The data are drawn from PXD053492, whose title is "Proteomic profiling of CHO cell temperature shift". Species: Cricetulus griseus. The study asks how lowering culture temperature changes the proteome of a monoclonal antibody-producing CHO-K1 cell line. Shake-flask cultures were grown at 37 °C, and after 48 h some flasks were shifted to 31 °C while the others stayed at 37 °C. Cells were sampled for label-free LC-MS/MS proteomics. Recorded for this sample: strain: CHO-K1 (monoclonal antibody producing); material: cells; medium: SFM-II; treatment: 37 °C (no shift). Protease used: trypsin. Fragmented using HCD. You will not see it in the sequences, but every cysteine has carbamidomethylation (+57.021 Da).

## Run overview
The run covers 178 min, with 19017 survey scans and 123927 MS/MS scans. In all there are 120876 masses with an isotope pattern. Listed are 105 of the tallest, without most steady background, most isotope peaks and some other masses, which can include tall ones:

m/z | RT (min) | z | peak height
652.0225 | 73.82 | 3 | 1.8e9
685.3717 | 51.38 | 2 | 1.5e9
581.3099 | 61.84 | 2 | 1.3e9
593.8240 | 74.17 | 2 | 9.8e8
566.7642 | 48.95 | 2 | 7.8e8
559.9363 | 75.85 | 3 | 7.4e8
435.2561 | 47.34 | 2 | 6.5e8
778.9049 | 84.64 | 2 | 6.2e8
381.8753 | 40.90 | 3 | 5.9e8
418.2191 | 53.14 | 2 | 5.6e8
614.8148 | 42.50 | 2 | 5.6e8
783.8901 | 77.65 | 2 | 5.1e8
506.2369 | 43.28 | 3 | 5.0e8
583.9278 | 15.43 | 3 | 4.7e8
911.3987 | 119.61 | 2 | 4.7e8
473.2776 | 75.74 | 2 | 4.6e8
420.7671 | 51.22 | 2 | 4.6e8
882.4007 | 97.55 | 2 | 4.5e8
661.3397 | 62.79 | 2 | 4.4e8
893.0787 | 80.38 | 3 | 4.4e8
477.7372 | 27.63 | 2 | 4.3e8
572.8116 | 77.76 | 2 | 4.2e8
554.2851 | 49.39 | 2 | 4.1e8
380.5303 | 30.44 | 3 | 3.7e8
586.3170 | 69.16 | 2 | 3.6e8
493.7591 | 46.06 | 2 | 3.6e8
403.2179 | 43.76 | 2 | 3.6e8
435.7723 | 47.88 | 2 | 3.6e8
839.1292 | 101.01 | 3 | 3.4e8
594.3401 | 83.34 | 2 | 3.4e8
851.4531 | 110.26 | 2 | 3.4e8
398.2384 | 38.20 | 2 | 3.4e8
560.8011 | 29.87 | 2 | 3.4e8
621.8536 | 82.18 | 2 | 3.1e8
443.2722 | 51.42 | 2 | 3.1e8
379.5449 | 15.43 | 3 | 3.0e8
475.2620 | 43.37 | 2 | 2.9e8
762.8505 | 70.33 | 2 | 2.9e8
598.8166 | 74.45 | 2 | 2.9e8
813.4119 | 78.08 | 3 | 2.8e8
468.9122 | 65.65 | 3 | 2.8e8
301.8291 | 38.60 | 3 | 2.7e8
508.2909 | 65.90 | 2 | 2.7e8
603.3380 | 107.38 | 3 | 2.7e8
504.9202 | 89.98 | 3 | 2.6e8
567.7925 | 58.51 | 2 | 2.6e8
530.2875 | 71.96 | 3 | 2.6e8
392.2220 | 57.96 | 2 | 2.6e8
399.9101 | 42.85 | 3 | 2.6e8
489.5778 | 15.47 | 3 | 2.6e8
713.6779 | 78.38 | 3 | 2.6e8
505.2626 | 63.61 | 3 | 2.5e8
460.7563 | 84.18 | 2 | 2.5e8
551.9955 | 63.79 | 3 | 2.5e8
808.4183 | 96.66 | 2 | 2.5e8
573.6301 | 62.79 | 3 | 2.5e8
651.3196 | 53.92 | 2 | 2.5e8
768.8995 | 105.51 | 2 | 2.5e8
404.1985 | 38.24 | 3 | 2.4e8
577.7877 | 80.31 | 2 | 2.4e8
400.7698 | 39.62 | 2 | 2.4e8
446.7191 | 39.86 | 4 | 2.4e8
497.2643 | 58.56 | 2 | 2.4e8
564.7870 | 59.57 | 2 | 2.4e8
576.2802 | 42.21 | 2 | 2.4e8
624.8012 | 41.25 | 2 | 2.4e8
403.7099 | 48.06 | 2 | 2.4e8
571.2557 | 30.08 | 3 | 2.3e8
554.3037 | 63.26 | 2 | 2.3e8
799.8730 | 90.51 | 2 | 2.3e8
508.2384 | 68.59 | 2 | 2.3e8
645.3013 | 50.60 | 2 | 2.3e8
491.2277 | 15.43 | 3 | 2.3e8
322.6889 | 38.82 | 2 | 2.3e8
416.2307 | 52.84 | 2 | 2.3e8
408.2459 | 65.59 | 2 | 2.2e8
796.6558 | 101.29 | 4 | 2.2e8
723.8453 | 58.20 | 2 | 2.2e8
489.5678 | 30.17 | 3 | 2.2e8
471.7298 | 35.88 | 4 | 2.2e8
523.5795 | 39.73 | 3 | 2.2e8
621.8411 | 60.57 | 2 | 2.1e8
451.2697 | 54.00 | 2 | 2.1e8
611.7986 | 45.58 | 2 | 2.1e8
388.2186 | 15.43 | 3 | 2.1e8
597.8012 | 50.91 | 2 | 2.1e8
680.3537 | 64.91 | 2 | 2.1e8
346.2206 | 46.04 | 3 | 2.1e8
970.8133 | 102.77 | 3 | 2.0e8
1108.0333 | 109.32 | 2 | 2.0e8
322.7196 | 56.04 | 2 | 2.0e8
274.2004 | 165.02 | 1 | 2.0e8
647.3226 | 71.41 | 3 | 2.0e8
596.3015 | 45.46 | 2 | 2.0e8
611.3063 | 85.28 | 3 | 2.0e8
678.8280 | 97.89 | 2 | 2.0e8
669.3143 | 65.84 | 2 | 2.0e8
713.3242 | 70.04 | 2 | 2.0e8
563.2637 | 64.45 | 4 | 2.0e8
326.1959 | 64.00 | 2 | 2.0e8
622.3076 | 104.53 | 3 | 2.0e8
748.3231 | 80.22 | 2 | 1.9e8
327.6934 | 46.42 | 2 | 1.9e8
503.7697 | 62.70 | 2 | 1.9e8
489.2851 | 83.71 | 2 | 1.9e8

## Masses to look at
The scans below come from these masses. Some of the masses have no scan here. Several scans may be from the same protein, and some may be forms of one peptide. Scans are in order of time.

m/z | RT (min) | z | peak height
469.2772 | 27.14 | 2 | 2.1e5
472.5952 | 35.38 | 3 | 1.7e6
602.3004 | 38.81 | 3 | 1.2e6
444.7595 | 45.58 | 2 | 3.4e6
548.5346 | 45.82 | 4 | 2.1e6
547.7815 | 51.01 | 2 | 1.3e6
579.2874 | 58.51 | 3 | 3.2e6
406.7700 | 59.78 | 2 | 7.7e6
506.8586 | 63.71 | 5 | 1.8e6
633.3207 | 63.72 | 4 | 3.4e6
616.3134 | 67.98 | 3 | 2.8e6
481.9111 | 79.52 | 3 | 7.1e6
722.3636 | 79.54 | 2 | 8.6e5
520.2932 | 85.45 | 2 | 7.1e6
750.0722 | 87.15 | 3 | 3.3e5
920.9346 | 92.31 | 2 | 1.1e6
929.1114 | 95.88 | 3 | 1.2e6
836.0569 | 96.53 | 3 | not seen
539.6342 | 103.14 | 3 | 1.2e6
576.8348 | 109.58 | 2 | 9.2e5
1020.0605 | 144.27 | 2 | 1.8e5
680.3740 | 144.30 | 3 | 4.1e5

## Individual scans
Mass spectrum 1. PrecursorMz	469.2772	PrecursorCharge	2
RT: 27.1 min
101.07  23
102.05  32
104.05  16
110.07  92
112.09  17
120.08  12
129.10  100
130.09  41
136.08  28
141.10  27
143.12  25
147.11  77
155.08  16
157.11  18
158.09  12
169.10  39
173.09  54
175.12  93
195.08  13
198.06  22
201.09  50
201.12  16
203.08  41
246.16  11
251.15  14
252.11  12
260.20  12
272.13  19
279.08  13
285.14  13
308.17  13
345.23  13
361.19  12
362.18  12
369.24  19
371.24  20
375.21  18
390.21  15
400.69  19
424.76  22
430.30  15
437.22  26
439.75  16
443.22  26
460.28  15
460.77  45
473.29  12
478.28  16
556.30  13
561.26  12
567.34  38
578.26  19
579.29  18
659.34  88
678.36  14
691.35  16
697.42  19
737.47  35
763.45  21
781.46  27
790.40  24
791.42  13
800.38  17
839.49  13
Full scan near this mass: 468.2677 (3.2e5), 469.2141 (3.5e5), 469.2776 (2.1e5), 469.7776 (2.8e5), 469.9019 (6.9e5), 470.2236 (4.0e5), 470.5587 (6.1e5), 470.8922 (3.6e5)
Peak annotations: 147.11 y1, 260.20 y2, 430.30 y4, 737.47 y7, 369.24 y7 2+, 201.09 b2, 272.13 b3, 579.29 b6, 678.36 b7, 129.10 y1-H2O, 130.09 y1-NH3, 424.76 y8-H2O 2+, 173.09 a2, 308.17 AVH internal, 102.05 E immonium, 110.07 H immonium
Suggested sequence: AEAVHAVLK (prob. 99%)

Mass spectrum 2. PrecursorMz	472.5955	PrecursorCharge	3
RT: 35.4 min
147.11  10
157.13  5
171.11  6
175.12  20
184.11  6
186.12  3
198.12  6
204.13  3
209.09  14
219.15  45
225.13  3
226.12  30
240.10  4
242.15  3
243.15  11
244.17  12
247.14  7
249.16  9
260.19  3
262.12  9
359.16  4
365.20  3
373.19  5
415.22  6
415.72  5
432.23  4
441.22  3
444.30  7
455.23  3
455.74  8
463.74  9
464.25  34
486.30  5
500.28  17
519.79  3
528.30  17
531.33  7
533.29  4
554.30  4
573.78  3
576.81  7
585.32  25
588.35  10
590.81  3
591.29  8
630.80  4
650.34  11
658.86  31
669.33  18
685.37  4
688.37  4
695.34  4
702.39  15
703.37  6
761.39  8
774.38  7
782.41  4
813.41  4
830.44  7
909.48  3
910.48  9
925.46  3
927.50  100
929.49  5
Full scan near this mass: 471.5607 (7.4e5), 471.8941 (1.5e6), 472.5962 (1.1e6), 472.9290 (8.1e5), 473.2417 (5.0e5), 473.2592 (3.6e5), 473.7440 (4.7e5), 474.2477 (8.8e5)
Peak annotations: 175.12 y1, 444.30 y4, 531.33 y5, 702.39 y7, 830.44 y8, 927.50 y9, 464.25 y9 2+, 528.30 y10 2+, 585.32 y11 2+, 658.86 y12 2+, 247.14 b2, 909.48 y9-H2O, 910.48 y9-NH3, 455.74 y9-NH3 2+, 519.79 y10-NH3 2+, 576.81 y11-NH3 2+, 650.34 y12-NH3 2+, 219.15 a2, 171.11 GI internal, 198.12 PQ-CO internal, 226.12 PQ internal, 243.15 NK internal, 262.12 FN internal
Suggested sequence: VFNKPQNGSGIVR (prob. 99%)

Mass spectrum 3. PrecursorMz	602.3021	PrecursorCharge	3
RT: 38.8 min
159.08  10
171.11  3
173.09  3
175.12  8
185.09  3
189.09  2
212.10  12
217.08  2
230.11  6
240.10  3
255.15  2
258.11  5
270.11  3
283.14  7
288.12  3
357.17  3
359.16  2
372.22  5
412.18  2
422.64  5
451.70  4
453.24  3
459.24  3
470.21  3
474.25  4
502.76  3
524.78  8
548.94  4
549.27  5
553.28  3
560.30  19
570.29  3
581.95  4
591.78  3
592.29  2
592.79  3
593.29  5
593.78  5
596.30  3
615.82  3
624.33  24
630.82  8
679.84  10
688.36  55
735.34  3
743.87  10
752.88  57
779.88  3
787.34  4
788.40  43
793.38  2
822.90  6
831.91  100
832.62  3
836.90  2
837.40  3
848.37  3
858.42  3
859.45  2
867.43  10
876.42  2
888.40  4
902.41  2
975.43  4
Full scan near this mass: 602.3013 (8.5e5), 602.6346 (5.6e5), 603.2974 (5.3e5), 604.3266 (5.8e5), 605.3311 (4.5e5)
Peak annotations: 175.12 y1, 549.27 y4, 474.25 y7 2+, 524.78 y8 2+, 560.30 y9 2+, 624.33 y10 2+, 688.36 y11 2+, 752.88 y12 2+, 788.40 y13 2+, 831.91 y14 2+, 867.43 y15 2+, 230.11 b3, 615.82 y10-NH3 2+, 679.84 y11-NH3 2+, 743.87 y12-H2O 2+, 779.88 y13-NH3 2+, 822.90 y14-H2O 2+, 858.42 y15-H2O 2+, 212.10 b3-H2O, 283.14 b4-H2O, 412.18 b5-H2O, 596.30 parent-H2O 3+, 159.08 AS internal, 173.09 AT internal, 240.10 EQ-H2O internal, 258.11 EQ internal, 270.11 SAE-H2O internal, 288.12 SAE internal, 359.16 ASAE internal
Suggested sequence: AASAEQQATIERNPYR (prob. 99%)

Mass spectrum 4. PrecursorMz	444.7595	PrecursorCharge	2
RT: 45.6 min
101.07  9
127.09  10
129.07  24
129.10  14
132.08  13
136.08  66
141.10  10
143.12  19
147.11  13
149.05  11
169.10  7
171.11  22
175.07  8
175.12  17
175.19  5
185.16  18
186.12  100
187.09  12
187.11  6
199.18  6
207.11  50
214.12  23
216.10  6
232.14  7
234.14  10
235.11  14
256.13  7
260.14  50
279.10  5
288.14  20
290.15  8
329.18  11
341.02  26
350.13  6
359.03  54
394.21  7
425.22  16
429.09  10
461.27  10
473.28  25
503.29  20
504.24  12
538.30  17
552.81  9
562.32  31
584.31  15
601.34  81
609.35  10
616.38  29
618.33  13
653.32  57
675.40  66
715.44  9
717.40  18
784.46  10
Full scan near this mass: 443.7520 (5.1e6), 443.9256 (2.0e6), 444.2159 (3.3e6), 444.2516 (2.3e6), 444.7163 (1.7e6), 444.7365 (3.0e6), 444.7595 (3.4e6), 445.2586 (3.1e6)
Peak annotations: 147.11 y1, 234.14 y2, 461.27 y4, 562.32 y5, 675.40 y6, 214.12 b2, 129.10 y1-H2O, 186.12 a2, 329.18 ITN internal
Suggested sequence: NVITNLSK (prob. 98%)

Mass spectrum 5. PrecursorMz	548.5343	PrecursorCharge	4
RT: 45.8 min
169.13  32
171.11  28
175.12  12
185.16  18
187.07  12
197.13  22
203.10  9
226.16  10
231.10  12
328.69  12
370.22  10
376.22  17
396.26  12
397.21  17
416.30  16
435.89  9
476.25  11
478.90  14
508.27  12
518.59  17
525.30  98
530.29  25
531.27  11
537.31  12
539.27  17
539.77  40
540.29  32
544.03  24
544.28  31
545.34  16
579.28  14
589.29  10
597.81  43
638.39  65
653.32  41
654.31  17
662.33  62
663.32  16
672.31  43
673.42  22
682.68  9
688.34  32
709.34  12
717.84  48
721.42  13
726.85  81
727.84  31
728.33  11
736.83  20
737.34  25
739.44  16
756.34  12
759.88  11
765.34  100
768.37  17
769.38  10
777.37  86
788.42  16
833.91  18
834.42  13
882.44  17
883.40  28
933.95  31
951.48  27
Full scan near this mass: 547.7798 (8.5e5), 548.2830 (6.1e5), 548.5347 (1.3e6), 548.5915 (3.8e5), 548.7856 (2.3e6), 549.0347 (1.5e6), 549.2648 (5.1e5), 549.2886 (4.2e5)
Peak annotations: 416.30 y3, 545.34 y4, 788.42 y6, 951.48 y7, 476.25 y7 2+, 540.29 y8 2+, 597.81 y9 2+, 662.33 y10 2+, 726.85 y11 2+, 777.37 y12 2+, 518.59 y12 3+, 833.91 y13 2+, 933.95 y15 2+, 688.34 y17 3+, 226.16 b2, 396.26 b4, 525.30 b5, 638.39 b6, 739.44 b7, 370.22 b7 2+, 759.88 b13 2+, 328.69 y5-NH3 2+, 653.32 y10-H2O 2+, 717.84 y11-H2O 2+, 768.37 y12-H2O 2+, 508.27 b5-NH3, 721.42 b7-H2O, 544.03 parent-H2O 4+, 544.28 parent-NH3 4+, 169.13 PV-CO internal, 171.11 VA internal, 197.13 PV internal, 203.10 TE-CO internal, 231.10 TE internal, 397.21 PVAE internal
Suggested sequence: KPVAELTEEDKYDQELRK (prob. 99%)

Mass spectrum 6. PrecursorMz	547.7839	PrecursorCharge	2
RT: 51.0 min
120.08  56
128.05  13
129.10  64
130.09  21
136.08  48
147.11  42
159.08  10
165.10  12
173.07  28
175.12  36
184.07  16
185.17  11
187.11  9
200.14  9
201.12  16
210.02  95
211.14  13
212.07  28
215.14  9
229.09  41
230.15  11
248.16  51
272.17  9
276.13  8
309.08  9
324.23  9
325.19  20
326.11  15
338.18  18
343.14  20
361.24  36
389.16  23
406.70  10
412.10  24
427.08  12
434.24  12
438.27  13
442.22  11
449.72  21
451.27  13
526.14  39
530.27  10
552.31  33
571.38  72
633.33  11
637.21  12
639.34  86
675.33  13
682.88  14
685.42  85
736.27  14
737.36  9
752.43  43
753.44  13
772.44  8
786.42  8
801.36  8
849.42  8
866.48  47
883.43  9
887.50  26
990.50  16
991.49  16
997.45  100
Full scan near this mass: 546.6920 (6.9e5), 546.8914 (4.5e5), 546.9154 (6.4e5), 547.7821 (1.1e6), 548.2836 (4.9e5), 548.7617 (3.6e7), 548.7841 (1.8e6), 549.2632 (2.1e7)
Peak annotations: 175.12 y1, 338.18 y2, 451.27 y3, 552.31 y4, 639.34 y5, 752.43 y6, 866.48 y7, 229.09 b2, 343.14 b3, 434.24 y3-NH3, 212.07 b2-NH3, 326.11 b3-NH3, 136.08 Y immonium
Suggested sequence: NNNLSTLYR (prob. 99%)

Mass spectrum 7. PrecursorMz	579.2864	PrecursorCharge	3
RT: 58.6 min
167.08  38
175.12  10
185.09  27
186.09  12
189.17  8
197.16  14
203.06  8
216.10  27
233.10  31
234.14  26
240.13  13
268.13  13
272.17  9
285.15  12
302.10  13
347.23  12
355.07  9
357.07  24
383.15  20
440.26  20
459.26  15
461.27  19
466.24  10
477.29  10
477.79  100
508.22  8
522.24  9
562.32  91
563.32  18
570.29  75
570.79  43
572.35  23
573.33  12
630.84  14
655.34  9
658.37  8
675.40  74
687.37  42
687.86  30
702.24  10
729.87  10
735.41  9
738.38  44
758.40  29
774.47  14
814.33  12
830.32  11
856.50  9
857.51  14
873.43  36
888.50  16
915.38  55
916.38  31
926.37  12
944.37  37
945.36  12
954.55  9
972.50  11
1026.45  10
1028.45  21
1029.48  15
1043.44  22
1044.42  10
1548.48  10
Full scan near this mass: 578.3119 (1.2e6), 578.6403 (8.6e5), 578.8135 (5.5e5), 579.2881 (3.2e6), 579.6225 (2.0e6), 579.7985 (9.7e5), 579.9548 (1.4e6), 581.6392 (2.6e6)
Relative to scan 4, the neutral mass is about 847.33 Da heavier. Recurring here: that scan's y2, y4, y5 and y6.
Peak annotations: 234.14 y2, 347.23 y3, 461.27 y4, 562.32 y5, 675.40 y6, 774.47 y7, 888.50 y8, 573.33 y10 2+, 630.84 y11 2+, 687.86 y12 2+, 738.38 y13 2+, 658.37 y6-NH3, 729.87 y13-NH3 2+, 702.24 b6-H2O, 830.32 b7-H2O, 944.37 b8-H2O, 945.36 b8-NH3, 1043.44 b9-H2O, 1044.42 b9-NH3, 233.10 a2
Suggested sequence: EMTNDEKNVITNLSK (prob. 99%)
Likely also present: QGVDADINGLR/2 at m/z 579.29, with 175.12 y1, 186.09 b2, 459.26 y4, 572.35 y5, 687.37 y6, 758.40 y7, 873.43 y8, 972.50 y9

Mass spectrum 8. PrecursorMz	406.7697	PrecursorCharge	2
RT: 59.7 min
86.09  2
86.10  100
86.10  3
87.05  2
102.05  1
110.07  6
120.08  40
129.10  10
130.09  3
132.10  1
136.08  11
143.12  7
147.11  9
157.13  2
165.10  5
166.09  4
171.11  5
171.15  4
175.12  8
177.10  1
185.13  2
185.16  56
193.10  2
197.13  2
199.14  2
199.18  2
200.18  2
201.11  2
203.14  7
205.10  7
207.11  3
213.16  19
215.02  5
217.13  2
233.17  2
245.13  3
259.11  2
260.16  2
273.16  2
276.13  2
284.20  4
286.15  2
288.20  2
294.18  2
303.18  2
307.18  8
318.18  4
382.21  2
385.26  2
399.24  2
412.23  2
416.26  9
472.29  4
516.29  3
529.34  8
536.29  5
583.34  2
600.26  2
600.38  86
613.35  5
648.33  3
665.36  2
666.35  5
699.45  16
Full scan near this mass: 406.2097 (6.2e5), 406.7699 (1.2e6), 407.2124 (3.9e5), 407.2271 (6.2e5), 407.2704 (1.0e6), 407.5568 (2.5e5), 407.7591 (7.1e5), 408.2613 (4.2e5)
Peak annotations: 175.12 y1, 303.18 y2, 416.26 y3, 529.34 y4, 600.38 y5, 699.45 y6, 213.16 b2, 284.20 b3, 286.15 y2-NH3, 399.24 y3-NH3, 185.16 a2, 143.12 VA-CO internal, 171.11 VA internal, 86.10 L/I immonium
Suggested sequence: IVALLQR (prob. 99%)

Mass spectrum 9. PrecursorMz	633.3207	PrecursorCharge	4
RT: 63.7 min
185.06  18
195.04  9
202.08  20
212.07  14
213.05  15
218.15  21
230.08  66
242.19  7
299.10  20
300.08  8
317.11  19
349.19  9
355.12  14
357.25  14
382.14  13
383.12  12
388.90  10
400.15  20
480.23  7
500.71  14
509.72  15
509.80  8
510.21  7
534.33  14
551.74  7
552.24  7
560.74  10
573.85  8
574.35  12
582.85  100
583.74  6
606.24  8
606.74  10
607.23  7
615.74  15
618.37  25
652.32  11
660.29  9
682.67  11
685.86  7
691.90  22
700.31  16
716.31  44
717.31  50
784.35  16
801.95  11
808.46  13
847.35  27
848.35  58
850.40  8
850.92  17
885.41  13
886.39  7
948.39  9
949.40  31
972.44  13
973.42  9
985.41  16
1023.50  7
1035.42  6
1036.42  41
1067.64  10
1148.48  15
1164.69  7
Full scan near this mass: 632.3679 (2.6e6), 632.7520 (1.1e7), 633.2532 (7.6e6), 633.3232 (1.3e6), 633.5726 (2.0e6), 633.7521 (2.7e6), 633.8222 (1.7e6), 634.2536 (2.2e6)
Peak annotations: 357.25 y3, 1067.64 y9, 534.33 y9 2+, 1164.69 y10, 582.85 y10 2+, 388.90 y10 3+, 618.37 y11 2+, 691.90 y12 2+, 801.95 y14 2+, 242.19 b2, 985.41 b9, 1148.48 b10
Suggested sequence: IKDEPDDDGYFAPPKEDIKPLK (prob. 90%)
Likely also present: DNSTMGYM(ox)MAK/2 at m/z 632.75, with 218.15 y2, 230.08 b2, 317.11 b3, 349.19 y3, 716.31 y6, 847.35 y7, 948.39 y8, 1035.42 y9

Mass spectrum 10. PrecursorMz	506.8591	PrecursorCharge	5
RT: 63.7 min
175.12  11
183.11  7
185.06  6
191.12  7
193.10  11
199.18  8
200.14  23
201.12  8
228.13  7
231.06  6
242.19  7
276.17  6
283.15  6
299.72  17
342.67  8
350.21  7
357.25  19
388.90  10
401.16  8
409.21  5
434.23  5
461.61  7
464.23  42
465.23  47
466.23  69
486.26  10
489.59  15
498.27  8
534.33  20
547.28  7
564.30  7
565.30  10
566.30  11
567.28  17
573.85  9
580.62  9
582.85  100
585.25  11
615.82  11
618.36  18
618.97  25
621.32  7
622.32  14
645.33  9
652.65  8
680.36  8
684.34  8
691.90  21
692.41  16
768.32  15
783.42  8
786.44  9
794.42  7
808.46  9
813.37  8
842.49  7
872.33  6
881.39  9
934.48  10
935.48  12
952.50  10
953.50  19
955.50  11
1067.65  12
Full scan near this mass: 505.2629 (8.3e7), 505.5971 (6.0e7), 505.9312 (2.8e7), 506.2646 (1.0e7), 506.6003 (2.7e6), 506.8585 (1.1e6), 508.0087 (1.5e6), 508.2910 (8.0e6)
The same neutral mass as scan 9, in a different charge state and at about the same time. The peaks in common include scan 9's b2, y3, y9, y9 2+, y10 2+, y10 3+, y11 2+ and y12 2+.
Peak annotations: 357.25 y3, 299.72 y5 2+, 842.49 y7, 1067.65 y9, 534.33 y9 2+, 582.85 y10 2+, 388.90 y10 3+, 618.36 y11 2+, 691.90 y12 2+, 461.61 y12 3+, 242.19 b2, 486.26 b4, 813.37 b7, 573.85 y10-H2O 2+, 565.30 b5-H2O, 567.28 PPKED internal, 680.36 PPKEDI internal
Suggested sequence: IKDEPDDDGYFAPPKEDIKPLK (prob. 90%)

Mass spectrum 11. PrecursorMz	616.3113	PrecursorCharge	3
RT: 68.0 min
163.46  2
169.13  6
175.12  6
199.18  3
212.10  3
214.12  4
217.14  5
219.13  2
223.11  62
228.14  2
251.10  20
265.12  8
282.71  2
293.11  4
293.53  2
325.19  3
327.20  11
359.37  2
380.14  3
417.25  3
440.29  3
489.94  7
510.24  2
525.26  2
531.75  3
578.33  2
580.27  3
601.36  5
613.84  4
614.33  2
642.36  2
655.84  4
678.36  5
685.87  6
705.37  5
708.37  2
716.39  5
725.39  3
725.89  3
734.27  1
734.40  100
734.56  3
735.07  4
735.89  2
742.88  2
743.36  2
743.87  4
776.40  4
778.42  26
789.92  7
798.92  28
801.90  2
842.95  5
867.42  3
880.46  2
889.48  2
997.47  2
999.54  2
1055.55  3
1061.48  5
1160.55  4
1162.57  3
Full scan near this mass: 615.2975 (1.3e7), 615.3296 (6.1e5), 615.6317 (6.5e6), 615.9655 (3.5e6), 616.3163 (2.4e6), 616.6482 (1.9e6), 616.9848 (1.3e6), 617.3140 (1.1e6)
Peak annotations: 175.12 y1, 417.25 y3, 601.36 y5, 716.39 y6, 999.54 y9, 578.33 y10 2+, 642.36 y11 2+, 685.87 y12 2+, 734.40 y13 2+, 489.94 y13 3+, 798.92 y14 2+, 251.10 b2, 380.14 b3, 725.39 y13-H2O 2+, 725.89 y13-NH3 2+, 789.92 y14-H2O 2+, 223.11 a2, 265.12 YE-CO internal, 293.11 YE internal
Suggested sequence: SYEPSQRPSVDAILER (prob. 99%)

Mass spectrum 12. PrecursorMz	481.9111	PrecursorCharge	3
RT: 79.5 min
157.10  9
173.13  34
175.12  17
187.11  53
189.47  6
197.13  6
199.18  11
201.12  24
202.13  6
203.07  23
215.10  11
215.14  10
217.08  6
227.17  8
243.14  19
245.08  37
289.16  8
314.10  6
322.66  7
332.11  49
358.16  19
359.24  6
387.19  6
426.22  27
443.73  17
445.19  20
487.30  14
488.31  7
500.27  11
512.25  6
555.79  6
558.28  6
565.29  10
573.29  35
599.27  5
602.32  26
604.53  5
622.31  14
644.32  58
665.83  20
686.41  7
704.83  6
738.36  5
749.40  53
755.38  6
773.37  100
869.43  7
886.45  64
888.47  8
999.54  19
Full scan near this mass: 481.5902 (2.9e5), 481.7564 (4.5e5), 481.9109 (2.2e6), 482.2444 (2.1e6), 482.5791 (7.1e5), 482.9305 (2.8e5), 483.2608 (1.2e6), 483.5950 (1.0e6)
Peak annotations: 175.12 y1, 289.16 y2, 426.22 y3, 573.29 y4, 644.32 y5, 322.66 y5 2+, 773.37 y6, 387.19 y6 2+, 886.45 y7, 443.73 y7 2+, 999.54 y8, 500.27 y8 2+, 622.31 y10 2+, 665.83 y11 2+, 201.12 b2, 445.19 b4, 558.28 b5, 869.43 y7-NH3, 555.79 y9-H2O 2+, 173.13 a2, 199.18 LL-CO internal, 203.07 SD internal, 215.14 EL-CO internal, 217.08 DE-CO internal, 227.17 LL internal, 243.14 EL internal, 245.08 DE internal, 314.10 SDE-H2O internal, 332.11 SDE internal, 358.16 DEL internal
Suggested sequence: LSDELLEAFHNR (prob. 99%)

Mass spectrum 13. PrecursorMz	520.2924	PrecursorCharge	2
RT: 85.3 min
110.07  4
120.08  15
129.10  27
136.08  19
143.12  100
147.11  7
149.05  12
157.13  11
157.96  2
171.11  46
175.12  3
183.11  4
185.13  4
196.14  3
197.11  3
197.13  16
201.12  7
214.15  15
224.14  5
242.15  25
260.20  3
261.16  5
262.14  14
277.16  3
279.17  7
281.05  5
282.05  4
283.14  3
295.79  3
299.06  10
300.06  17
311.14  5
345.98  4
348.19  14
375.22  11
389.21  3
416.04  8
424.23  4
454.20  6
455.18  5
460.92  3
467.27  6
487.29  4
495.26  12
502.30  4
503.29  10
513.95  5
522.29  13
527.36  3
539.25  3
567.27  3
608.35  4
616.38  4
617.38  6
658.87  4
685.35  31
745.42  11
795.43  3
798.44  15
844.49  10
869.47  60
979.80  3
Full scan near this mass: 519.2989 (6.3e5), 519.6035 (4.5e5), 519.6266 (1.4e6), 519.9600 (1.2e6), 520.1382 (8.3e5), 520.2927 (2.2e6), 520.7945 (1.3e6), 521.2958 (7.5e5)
Peak annotations: 147.11 y1, 262.14 y2, 375.22 y3, 522.29 y4, 685.35 y5, 798.44 y6, 869.47 y7, 171.11 b2, 242.15 b3, 129.10 y1-H2O, 224.14 b3-H2O, 143.12 a2, 214.15 a3, 157.13 AL-CO internal, 185.13 AL internal, 261.16 FI internal, 277.16 LY internal, 283.14 YF-CO internal, 311.14 YF internal, 348.19 ALY internal, 424.23 LYF internal, 495.26 ALYF internal, 539.25 YFID internal, 120.08 F immonium, 136.08 Y immonium
Suggested sequence: AVALYFIDK (prob. 99%)
Likely also present: QLDDLKVELSQLR/3 at m/z 519.63, with 175.12 y1, 503.29 y4, 616.38 y5, 745.42 y6, 844.49 y7

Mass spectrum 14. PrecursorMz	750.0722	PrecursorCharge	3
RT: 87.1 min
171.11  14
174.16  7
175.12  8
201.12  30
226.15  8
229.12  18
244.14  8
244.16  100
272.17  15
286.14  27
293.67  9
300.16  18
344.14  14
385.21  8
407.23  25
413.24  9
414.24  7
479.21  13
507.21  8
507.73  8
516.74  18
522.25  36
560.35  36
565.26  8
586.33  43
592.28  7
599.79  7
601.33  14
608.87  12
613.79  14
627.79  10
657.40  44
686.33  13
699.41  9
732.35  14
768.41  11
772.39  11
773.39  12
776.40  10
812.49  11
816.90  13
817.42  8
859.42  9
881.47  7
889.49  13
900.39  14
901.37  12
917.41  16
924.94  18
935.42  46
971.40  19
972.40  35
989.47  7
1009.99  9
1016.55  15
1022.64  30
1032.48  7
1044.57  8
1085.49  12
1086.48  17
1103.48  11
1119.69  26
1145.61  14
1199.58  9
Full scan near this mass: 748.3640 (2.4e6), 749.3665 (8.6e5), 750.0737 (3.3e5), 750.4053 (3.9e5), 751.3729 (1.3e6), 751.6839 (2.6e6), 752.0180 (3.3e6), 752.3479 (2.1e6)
Peak annotations: 175.12 y1, 586.33 y6, 293.67 y6 2+, 699.41 y7, 812.49 y8, 1022.64 y10, 1119.69 y11, 560.35 y11 2+, 608.87 y12 2+, 657.40 y13 2+, 935.42 b10, 1032.48 b11, 516.74 b11 2+, 565.26 b12 2+, 613.79 b13 2+, 917.41 b10-H2O, 507.73 b11-H2O 2+
Suggested sequence: SPSDPAHGSVPPPPLLIPAAATR (prob. 90%)

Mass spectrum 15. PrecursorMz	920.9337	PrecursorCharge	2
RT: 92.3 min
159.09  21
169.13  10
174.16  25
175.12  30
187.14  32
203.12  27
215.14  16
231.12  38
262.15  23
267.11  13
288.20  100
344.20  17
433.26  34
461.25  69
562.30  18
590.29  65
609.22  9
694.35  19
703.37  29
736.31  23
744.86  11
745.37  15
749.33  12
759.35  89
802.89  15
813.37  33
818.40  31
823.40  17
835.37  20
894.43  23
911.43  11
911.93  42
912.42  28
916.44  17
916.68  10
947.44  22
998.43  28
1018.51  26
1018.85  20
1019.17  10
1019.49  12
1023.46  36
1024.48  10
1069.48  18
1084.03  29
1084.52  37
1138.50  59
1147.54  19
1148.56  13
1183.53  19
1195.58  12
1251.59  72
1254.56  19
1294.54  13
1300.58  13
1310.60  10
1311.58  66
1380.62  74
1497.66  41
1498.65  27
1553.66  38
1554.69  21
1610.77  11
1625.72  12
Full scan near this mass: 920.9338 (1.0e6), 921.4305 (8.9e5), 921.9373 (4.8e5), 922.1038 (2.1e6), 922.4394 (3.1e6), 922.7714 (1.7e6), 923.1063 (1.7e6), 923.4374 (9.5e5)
Peak annotations: 175.12 y1, 288.20 y2, 694.35 y5, 823.40 y6, 894.43 y7, 1023.46 y8, 1138.50 y9, 1251.59 y10, 1380.62 y11, 759.35 y12 2+, 461.25 b4, 590.29 b5, 703.37 b6, 818.40 b7, 947.44 b8, 1147.54 b10, 1310.60 b11, 1553.66 b13, 433.26 a4, 562.30 a5, 911.93 parent-H2O 2+, 912.42 parent-NH3 2+, 267.11 HE internal
Suggested sequence: (pyro)-QLVHELDEAEYQDIR (prob. 99%)

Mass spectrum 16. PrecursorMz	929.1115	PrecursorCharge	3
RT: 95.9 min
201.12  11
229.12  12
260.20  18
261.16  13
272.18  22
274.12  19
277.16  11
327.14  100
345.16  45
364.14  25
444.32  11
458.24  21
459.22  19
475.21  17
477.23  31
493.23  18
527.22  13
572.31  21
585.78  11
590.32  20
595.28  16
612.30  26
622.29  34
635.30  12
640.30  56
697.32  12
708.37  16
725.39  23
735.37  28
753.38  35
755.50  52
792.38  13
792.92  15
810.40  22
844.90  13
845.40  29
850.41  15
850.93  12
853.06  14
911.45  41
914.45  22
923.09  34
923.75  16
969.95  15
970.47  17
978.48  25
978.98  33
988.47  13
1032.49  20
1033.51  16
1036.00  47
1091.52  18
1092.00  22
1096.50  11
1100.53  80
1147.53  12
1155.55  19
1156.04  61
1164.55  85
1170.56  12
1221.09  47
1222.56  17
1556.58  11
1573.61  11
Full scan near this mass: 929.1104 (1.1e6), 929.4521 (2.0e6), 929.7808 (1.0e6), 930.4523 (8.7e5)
Peak annotations: 260.20 y2, 444.32 y4, 755.50 y7, 792.92 y14 2+, 914.45 y16 2+, 978.48 y17 2+, 1036.00 y18 2+, 1100.53 y19 2+, 1164.55 y20 2+, 1221.09 y21 2+, 345.16 b3, 458.24 b4, 1091.52 y19-H2O 2+, 1092.00 y19-NH3 2+, 1155.55 y20-H2O 2+, 1156.04 y20-NH3 2+, 327.14 b3-H2O, 697.32 b6-H2O, 274.12 SW internal, 978.98 y17 2+ isotope
Suggested sequence: ASWLQEDQQDAEEDRNDPTLAILK (prob. 90%)

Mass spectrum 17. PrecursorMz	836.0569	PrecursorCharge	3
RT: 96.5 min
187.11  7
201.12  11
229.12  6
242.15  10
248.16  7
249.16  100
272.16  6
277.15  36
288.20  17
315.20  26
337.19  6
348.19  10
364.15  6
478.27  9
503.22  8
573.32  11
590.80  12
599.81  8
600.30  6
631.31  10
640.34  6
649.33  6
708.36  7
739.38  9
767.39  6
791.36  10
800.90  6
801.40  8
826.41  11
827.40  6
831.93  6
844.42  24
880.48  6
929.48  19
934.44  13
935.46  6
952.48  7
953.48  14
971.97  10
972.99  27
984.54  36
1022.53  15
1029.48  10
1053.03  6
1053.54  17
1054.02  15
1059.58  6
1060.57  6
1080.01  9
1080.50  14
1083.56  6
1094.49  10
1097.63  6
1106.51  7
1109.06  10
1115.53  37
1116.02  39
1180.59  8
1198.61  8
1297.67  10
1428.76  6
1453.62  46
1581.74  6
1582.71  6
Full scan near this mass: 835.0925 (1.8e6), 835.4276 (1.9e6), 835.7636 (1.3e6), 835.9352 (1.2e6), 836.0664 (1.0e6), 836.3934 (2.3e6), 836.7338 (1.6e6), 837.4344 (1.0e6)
Peak annotations: 315.20 y3, 478.27 y4, 708.36 y6, 934.44 y8, 1094.49 y9, 1453.62 y12, 1581.74 y13, 791.36 y13 2+, 971.97 y16 2+, 1029.48 y17 2+, 1080.01 y18 2+, 1115.53 y19 2+, 277.15 b2, 348.19 b3, 1297.67 b11, 201.12 y2-NH3, 1106.51 y19-H2O 2+, 640.34 b11-H2O 2+, 826.41 b14-H2O 2+, 249.16 a2, 364.15 TDF internal
Suggested sequence: YIATDFTLKPFDCPETEYPAK (prob. 90%)

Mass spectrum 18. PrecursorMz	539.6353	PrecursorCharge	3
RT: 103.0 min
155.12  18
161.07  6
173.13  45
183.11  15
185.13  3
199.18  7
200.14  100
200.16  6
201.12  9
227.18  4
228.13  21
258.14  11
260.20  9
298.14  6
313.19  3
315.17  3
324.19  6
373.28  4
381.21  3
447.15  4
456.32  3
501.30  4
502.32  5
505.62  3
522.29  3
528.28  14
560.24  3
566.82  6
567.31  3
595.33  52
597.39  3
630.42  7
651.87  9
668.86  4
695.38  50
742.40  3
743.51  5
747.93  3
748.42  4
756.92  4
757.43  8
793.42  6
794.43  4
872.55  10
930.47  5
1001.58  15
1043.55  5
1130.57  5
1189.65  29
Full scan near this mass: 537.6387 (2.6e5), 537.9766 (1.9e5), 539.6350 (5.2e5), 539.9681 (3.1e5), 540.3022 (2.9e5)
Peak annotations: 260.20 y2, 373.28 y3, 502.32 y4, 630.42 y5, 743.51 y6, 872.55 y7, 1001.58 y8, 501.30 y8 2+, 566.82 y9 2+, 1189.65 y10, 595.33 y10 2+, 651.87 y11 2+, 695.38 y12 2+, 228.13 b2, 315.17 b3, 298.14 b3-NH3, 200.14 a2, 173.13 IS-CO internal, 183.11 IS-H2O internal, 199.18 IL-CO internal, 201.12 IS internal, 227.18 IL internal, 258.14 KE internal
Suggested sequence: NISIGMEEIKEILK (prob. 99%)

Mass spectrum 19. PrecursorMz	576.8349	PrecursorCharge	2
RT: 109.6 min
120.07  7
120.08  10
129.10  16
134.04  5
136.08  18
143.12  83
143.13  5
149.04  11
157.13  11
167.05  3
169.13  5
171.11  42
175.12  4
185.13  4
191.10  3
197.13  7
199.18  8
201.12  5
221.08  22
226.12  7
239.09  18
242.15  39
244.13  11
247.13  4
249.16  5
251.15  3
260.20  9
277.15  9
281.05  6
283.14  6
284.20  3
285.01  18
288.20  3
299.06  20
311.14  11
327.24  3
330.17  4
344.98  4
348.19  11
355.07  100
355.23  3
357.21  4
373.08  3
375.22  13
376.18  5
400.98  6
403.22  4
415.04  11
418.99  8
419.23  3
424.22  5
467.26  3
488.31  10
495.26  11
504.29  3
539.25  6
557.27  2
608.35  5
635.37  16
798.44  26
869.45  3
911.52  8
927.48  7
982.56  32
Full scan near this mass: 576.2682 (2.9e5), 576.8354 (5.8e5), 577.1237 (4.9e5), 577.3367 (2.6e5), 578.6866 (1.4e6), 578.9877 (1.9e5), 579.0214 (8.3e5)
Relative to scan 13, the neutral mass is about 113.08 Da heavier. Recurring here: that scan's b2 and b3. Moved by the same mass: scan 13's y1 to 260.20 (y2 here), y2 to 375.22 (y3 here), y3 to 488.31 (y4 here), y4 to 635.37 (y5 here), y5 to 798.44 (y6 here).
Peak annotations: 260.20 y2, 375.22 y3, 488.31 y4, 635.37 y5, 798.44 y6, 911.52 y7, 982.56 y8, 171.11 b2, 242.15 b3, 355.23 b4, 357.21 y3-H2O, 143.12 a2, 327.24 a4, 157.13 AL-CO internal, 185.13 AL internal, 244.13 DK internal, 249.16 LY-CO internal, 277.15 LY internal, 283.14 YF-CO internal, 284.20 VAL internal, 311.14 YF internal, 348.19 ALY internal, 376.18 FID internal, 424.22 LYF internal, 495.26 ALYF internal, 539.25 YFID internal, 120.08 F immonium, 136.08 Y immonium
Suggested sequence: AVALYFIDKL (prob. 99%)

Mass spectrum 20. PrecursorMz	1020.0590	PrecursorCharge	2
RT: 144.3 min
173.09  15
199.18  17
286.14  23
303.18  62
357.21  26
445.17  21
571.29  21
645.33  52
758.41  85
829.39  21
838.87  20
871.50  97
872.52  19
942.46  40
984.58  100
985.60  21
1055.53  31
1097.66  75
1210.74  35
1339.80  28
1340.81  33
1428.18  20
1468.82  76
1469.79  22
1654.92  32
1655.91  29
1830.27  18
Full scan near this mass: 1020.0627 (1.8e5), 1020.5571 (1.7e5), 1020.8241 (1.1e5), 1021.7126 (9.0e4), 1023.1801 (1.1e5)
Peak annotations: 303.18 y2, 645.33 y5, 758.41 y6, 871.50 y7, 984.58 y8, 1097.66 y9, 1210.74 y10, 1339.80 y11, 1468.82 y12, 1654.92 y13, 286.14 b3, 571.29 b5, 829.39 b7, 942.46 b8, 1055.53 b9, 445.17 WEE internal, 1340.81 y11 isotope
Suggested sequence: LGDVWEELLLLLQVDQR (prob. 99%)

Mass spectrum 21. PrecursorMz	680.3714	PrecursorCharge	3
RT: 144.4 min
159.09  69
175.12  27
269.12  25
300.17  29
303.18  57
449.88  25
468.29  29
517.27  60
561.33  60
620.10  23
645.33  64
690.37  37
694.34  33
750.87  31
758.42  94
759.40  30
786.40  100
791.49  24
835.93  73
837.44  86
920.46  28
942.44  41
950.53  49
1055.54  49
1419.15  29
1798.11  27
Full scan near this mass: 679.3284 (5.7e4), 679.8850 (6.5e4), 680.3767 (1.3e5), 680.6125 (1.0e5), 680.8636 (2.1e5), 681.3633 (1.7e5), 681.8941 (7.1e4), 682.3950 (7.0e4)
The same neutral mass as scan 20, at another charge and at about the same time. Recurring here: scan 20's b9, y2, y5 and y6.
Peak annotations: 175.12 y1, 303.18 y2, 517.27 y4, 645.33 y5, 758.42 y6, 1055.54 b9, 159.09 W immonium
Suggested sequence: LGDVWEELLLLLQVDQR (prob. 90%)

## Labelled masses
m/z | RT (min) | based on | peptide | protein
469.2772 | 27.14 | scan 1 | AEAVHAVLK | Ptgr3
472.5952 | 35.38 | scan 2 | VFNKPQNGSGIVR | Mlkl
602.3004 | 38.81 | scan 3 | AASAEQQATIERNPYR | Mrps7
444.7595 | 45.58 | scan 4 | NVITNLSK | TOP1
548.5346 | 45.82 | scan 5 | KPVAELTEEDKYDQELRK | Mrps7
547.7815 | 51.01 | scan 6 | NNNLSTLYR | Mlkl
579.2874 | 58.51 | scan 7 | EMTNDEKNVITNLSK | TOP1
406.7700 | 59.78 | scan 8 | IVALLQR | Psme1
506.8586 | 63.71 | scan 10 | IKDEPDDDGYFAPPKEDIKPLK | TOP1
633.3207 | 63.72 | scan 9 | IKDEPDDDGYFAPPKEDIKPLK | TOP1
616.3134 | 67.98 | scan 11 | SYEPSQRPSVDAILER | Mlkl
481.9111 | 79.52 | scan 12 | LSDELLEAFHNR | Mrps7
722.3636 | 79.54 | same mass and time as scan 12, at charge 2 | LSDELLEAFHNR | Mrps7
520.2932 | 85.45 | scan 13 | AVALYFIDK | TOP1
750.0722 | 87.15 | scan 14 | SPSDPAHGSVPPPPLLIPAAATR | Phc3
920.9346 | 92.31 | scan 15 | (pyro)-QLVHELDEAEYQDIR | Psme1
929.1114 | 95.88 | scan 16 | ASWLQEDQQDAEEDRNDPTLAILK | Mlkl
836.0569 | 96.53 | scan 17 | YIATDFTLKPFDCPETEYPAK | Nrdc
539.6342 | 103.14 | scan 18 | NISIGMEEIKEILK | Mlkl
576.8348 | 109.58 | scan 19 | AVALYFIDKL | TOP1
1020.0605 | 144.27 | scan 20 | LGDVWEELLLLLQVDQR | Mlkl
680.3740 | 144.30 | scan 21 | LGDVWEELLLLLQVDQR | Mlkl

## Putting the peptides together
- Scans 2, 6, 11, 16, 18, 20 and 21: 6 peptides of Mixed lineage kinase domain-like (Mlkl, G3I373). These scans cover residues 104-120, 130-167, 200-208, 220-232 and 438-453 of its 484 residues.
- Scans 3, 5 and 12: 3 peptides of Small ribosomal subunit protein uS7m (Mrps7, A0A8C2MSR5). These scans cover residues 53-70, 128-143 and 205-216 of its 242 residues.
- Scans 4, 7, 9, 10, 13 and 19: 5 peptides of DNA topoisomerase 1 (TOP1, Q07050). These scans cover residues 118-139, 287-301 and 478-487 of its 767 residues.
- Scans 8 and 15: 2 peptides of Proteasome activator complex subunit 1 (Psme1, A0A3L7GR72). These scans cover residues 110-116 and 199-213 of its 249 residues.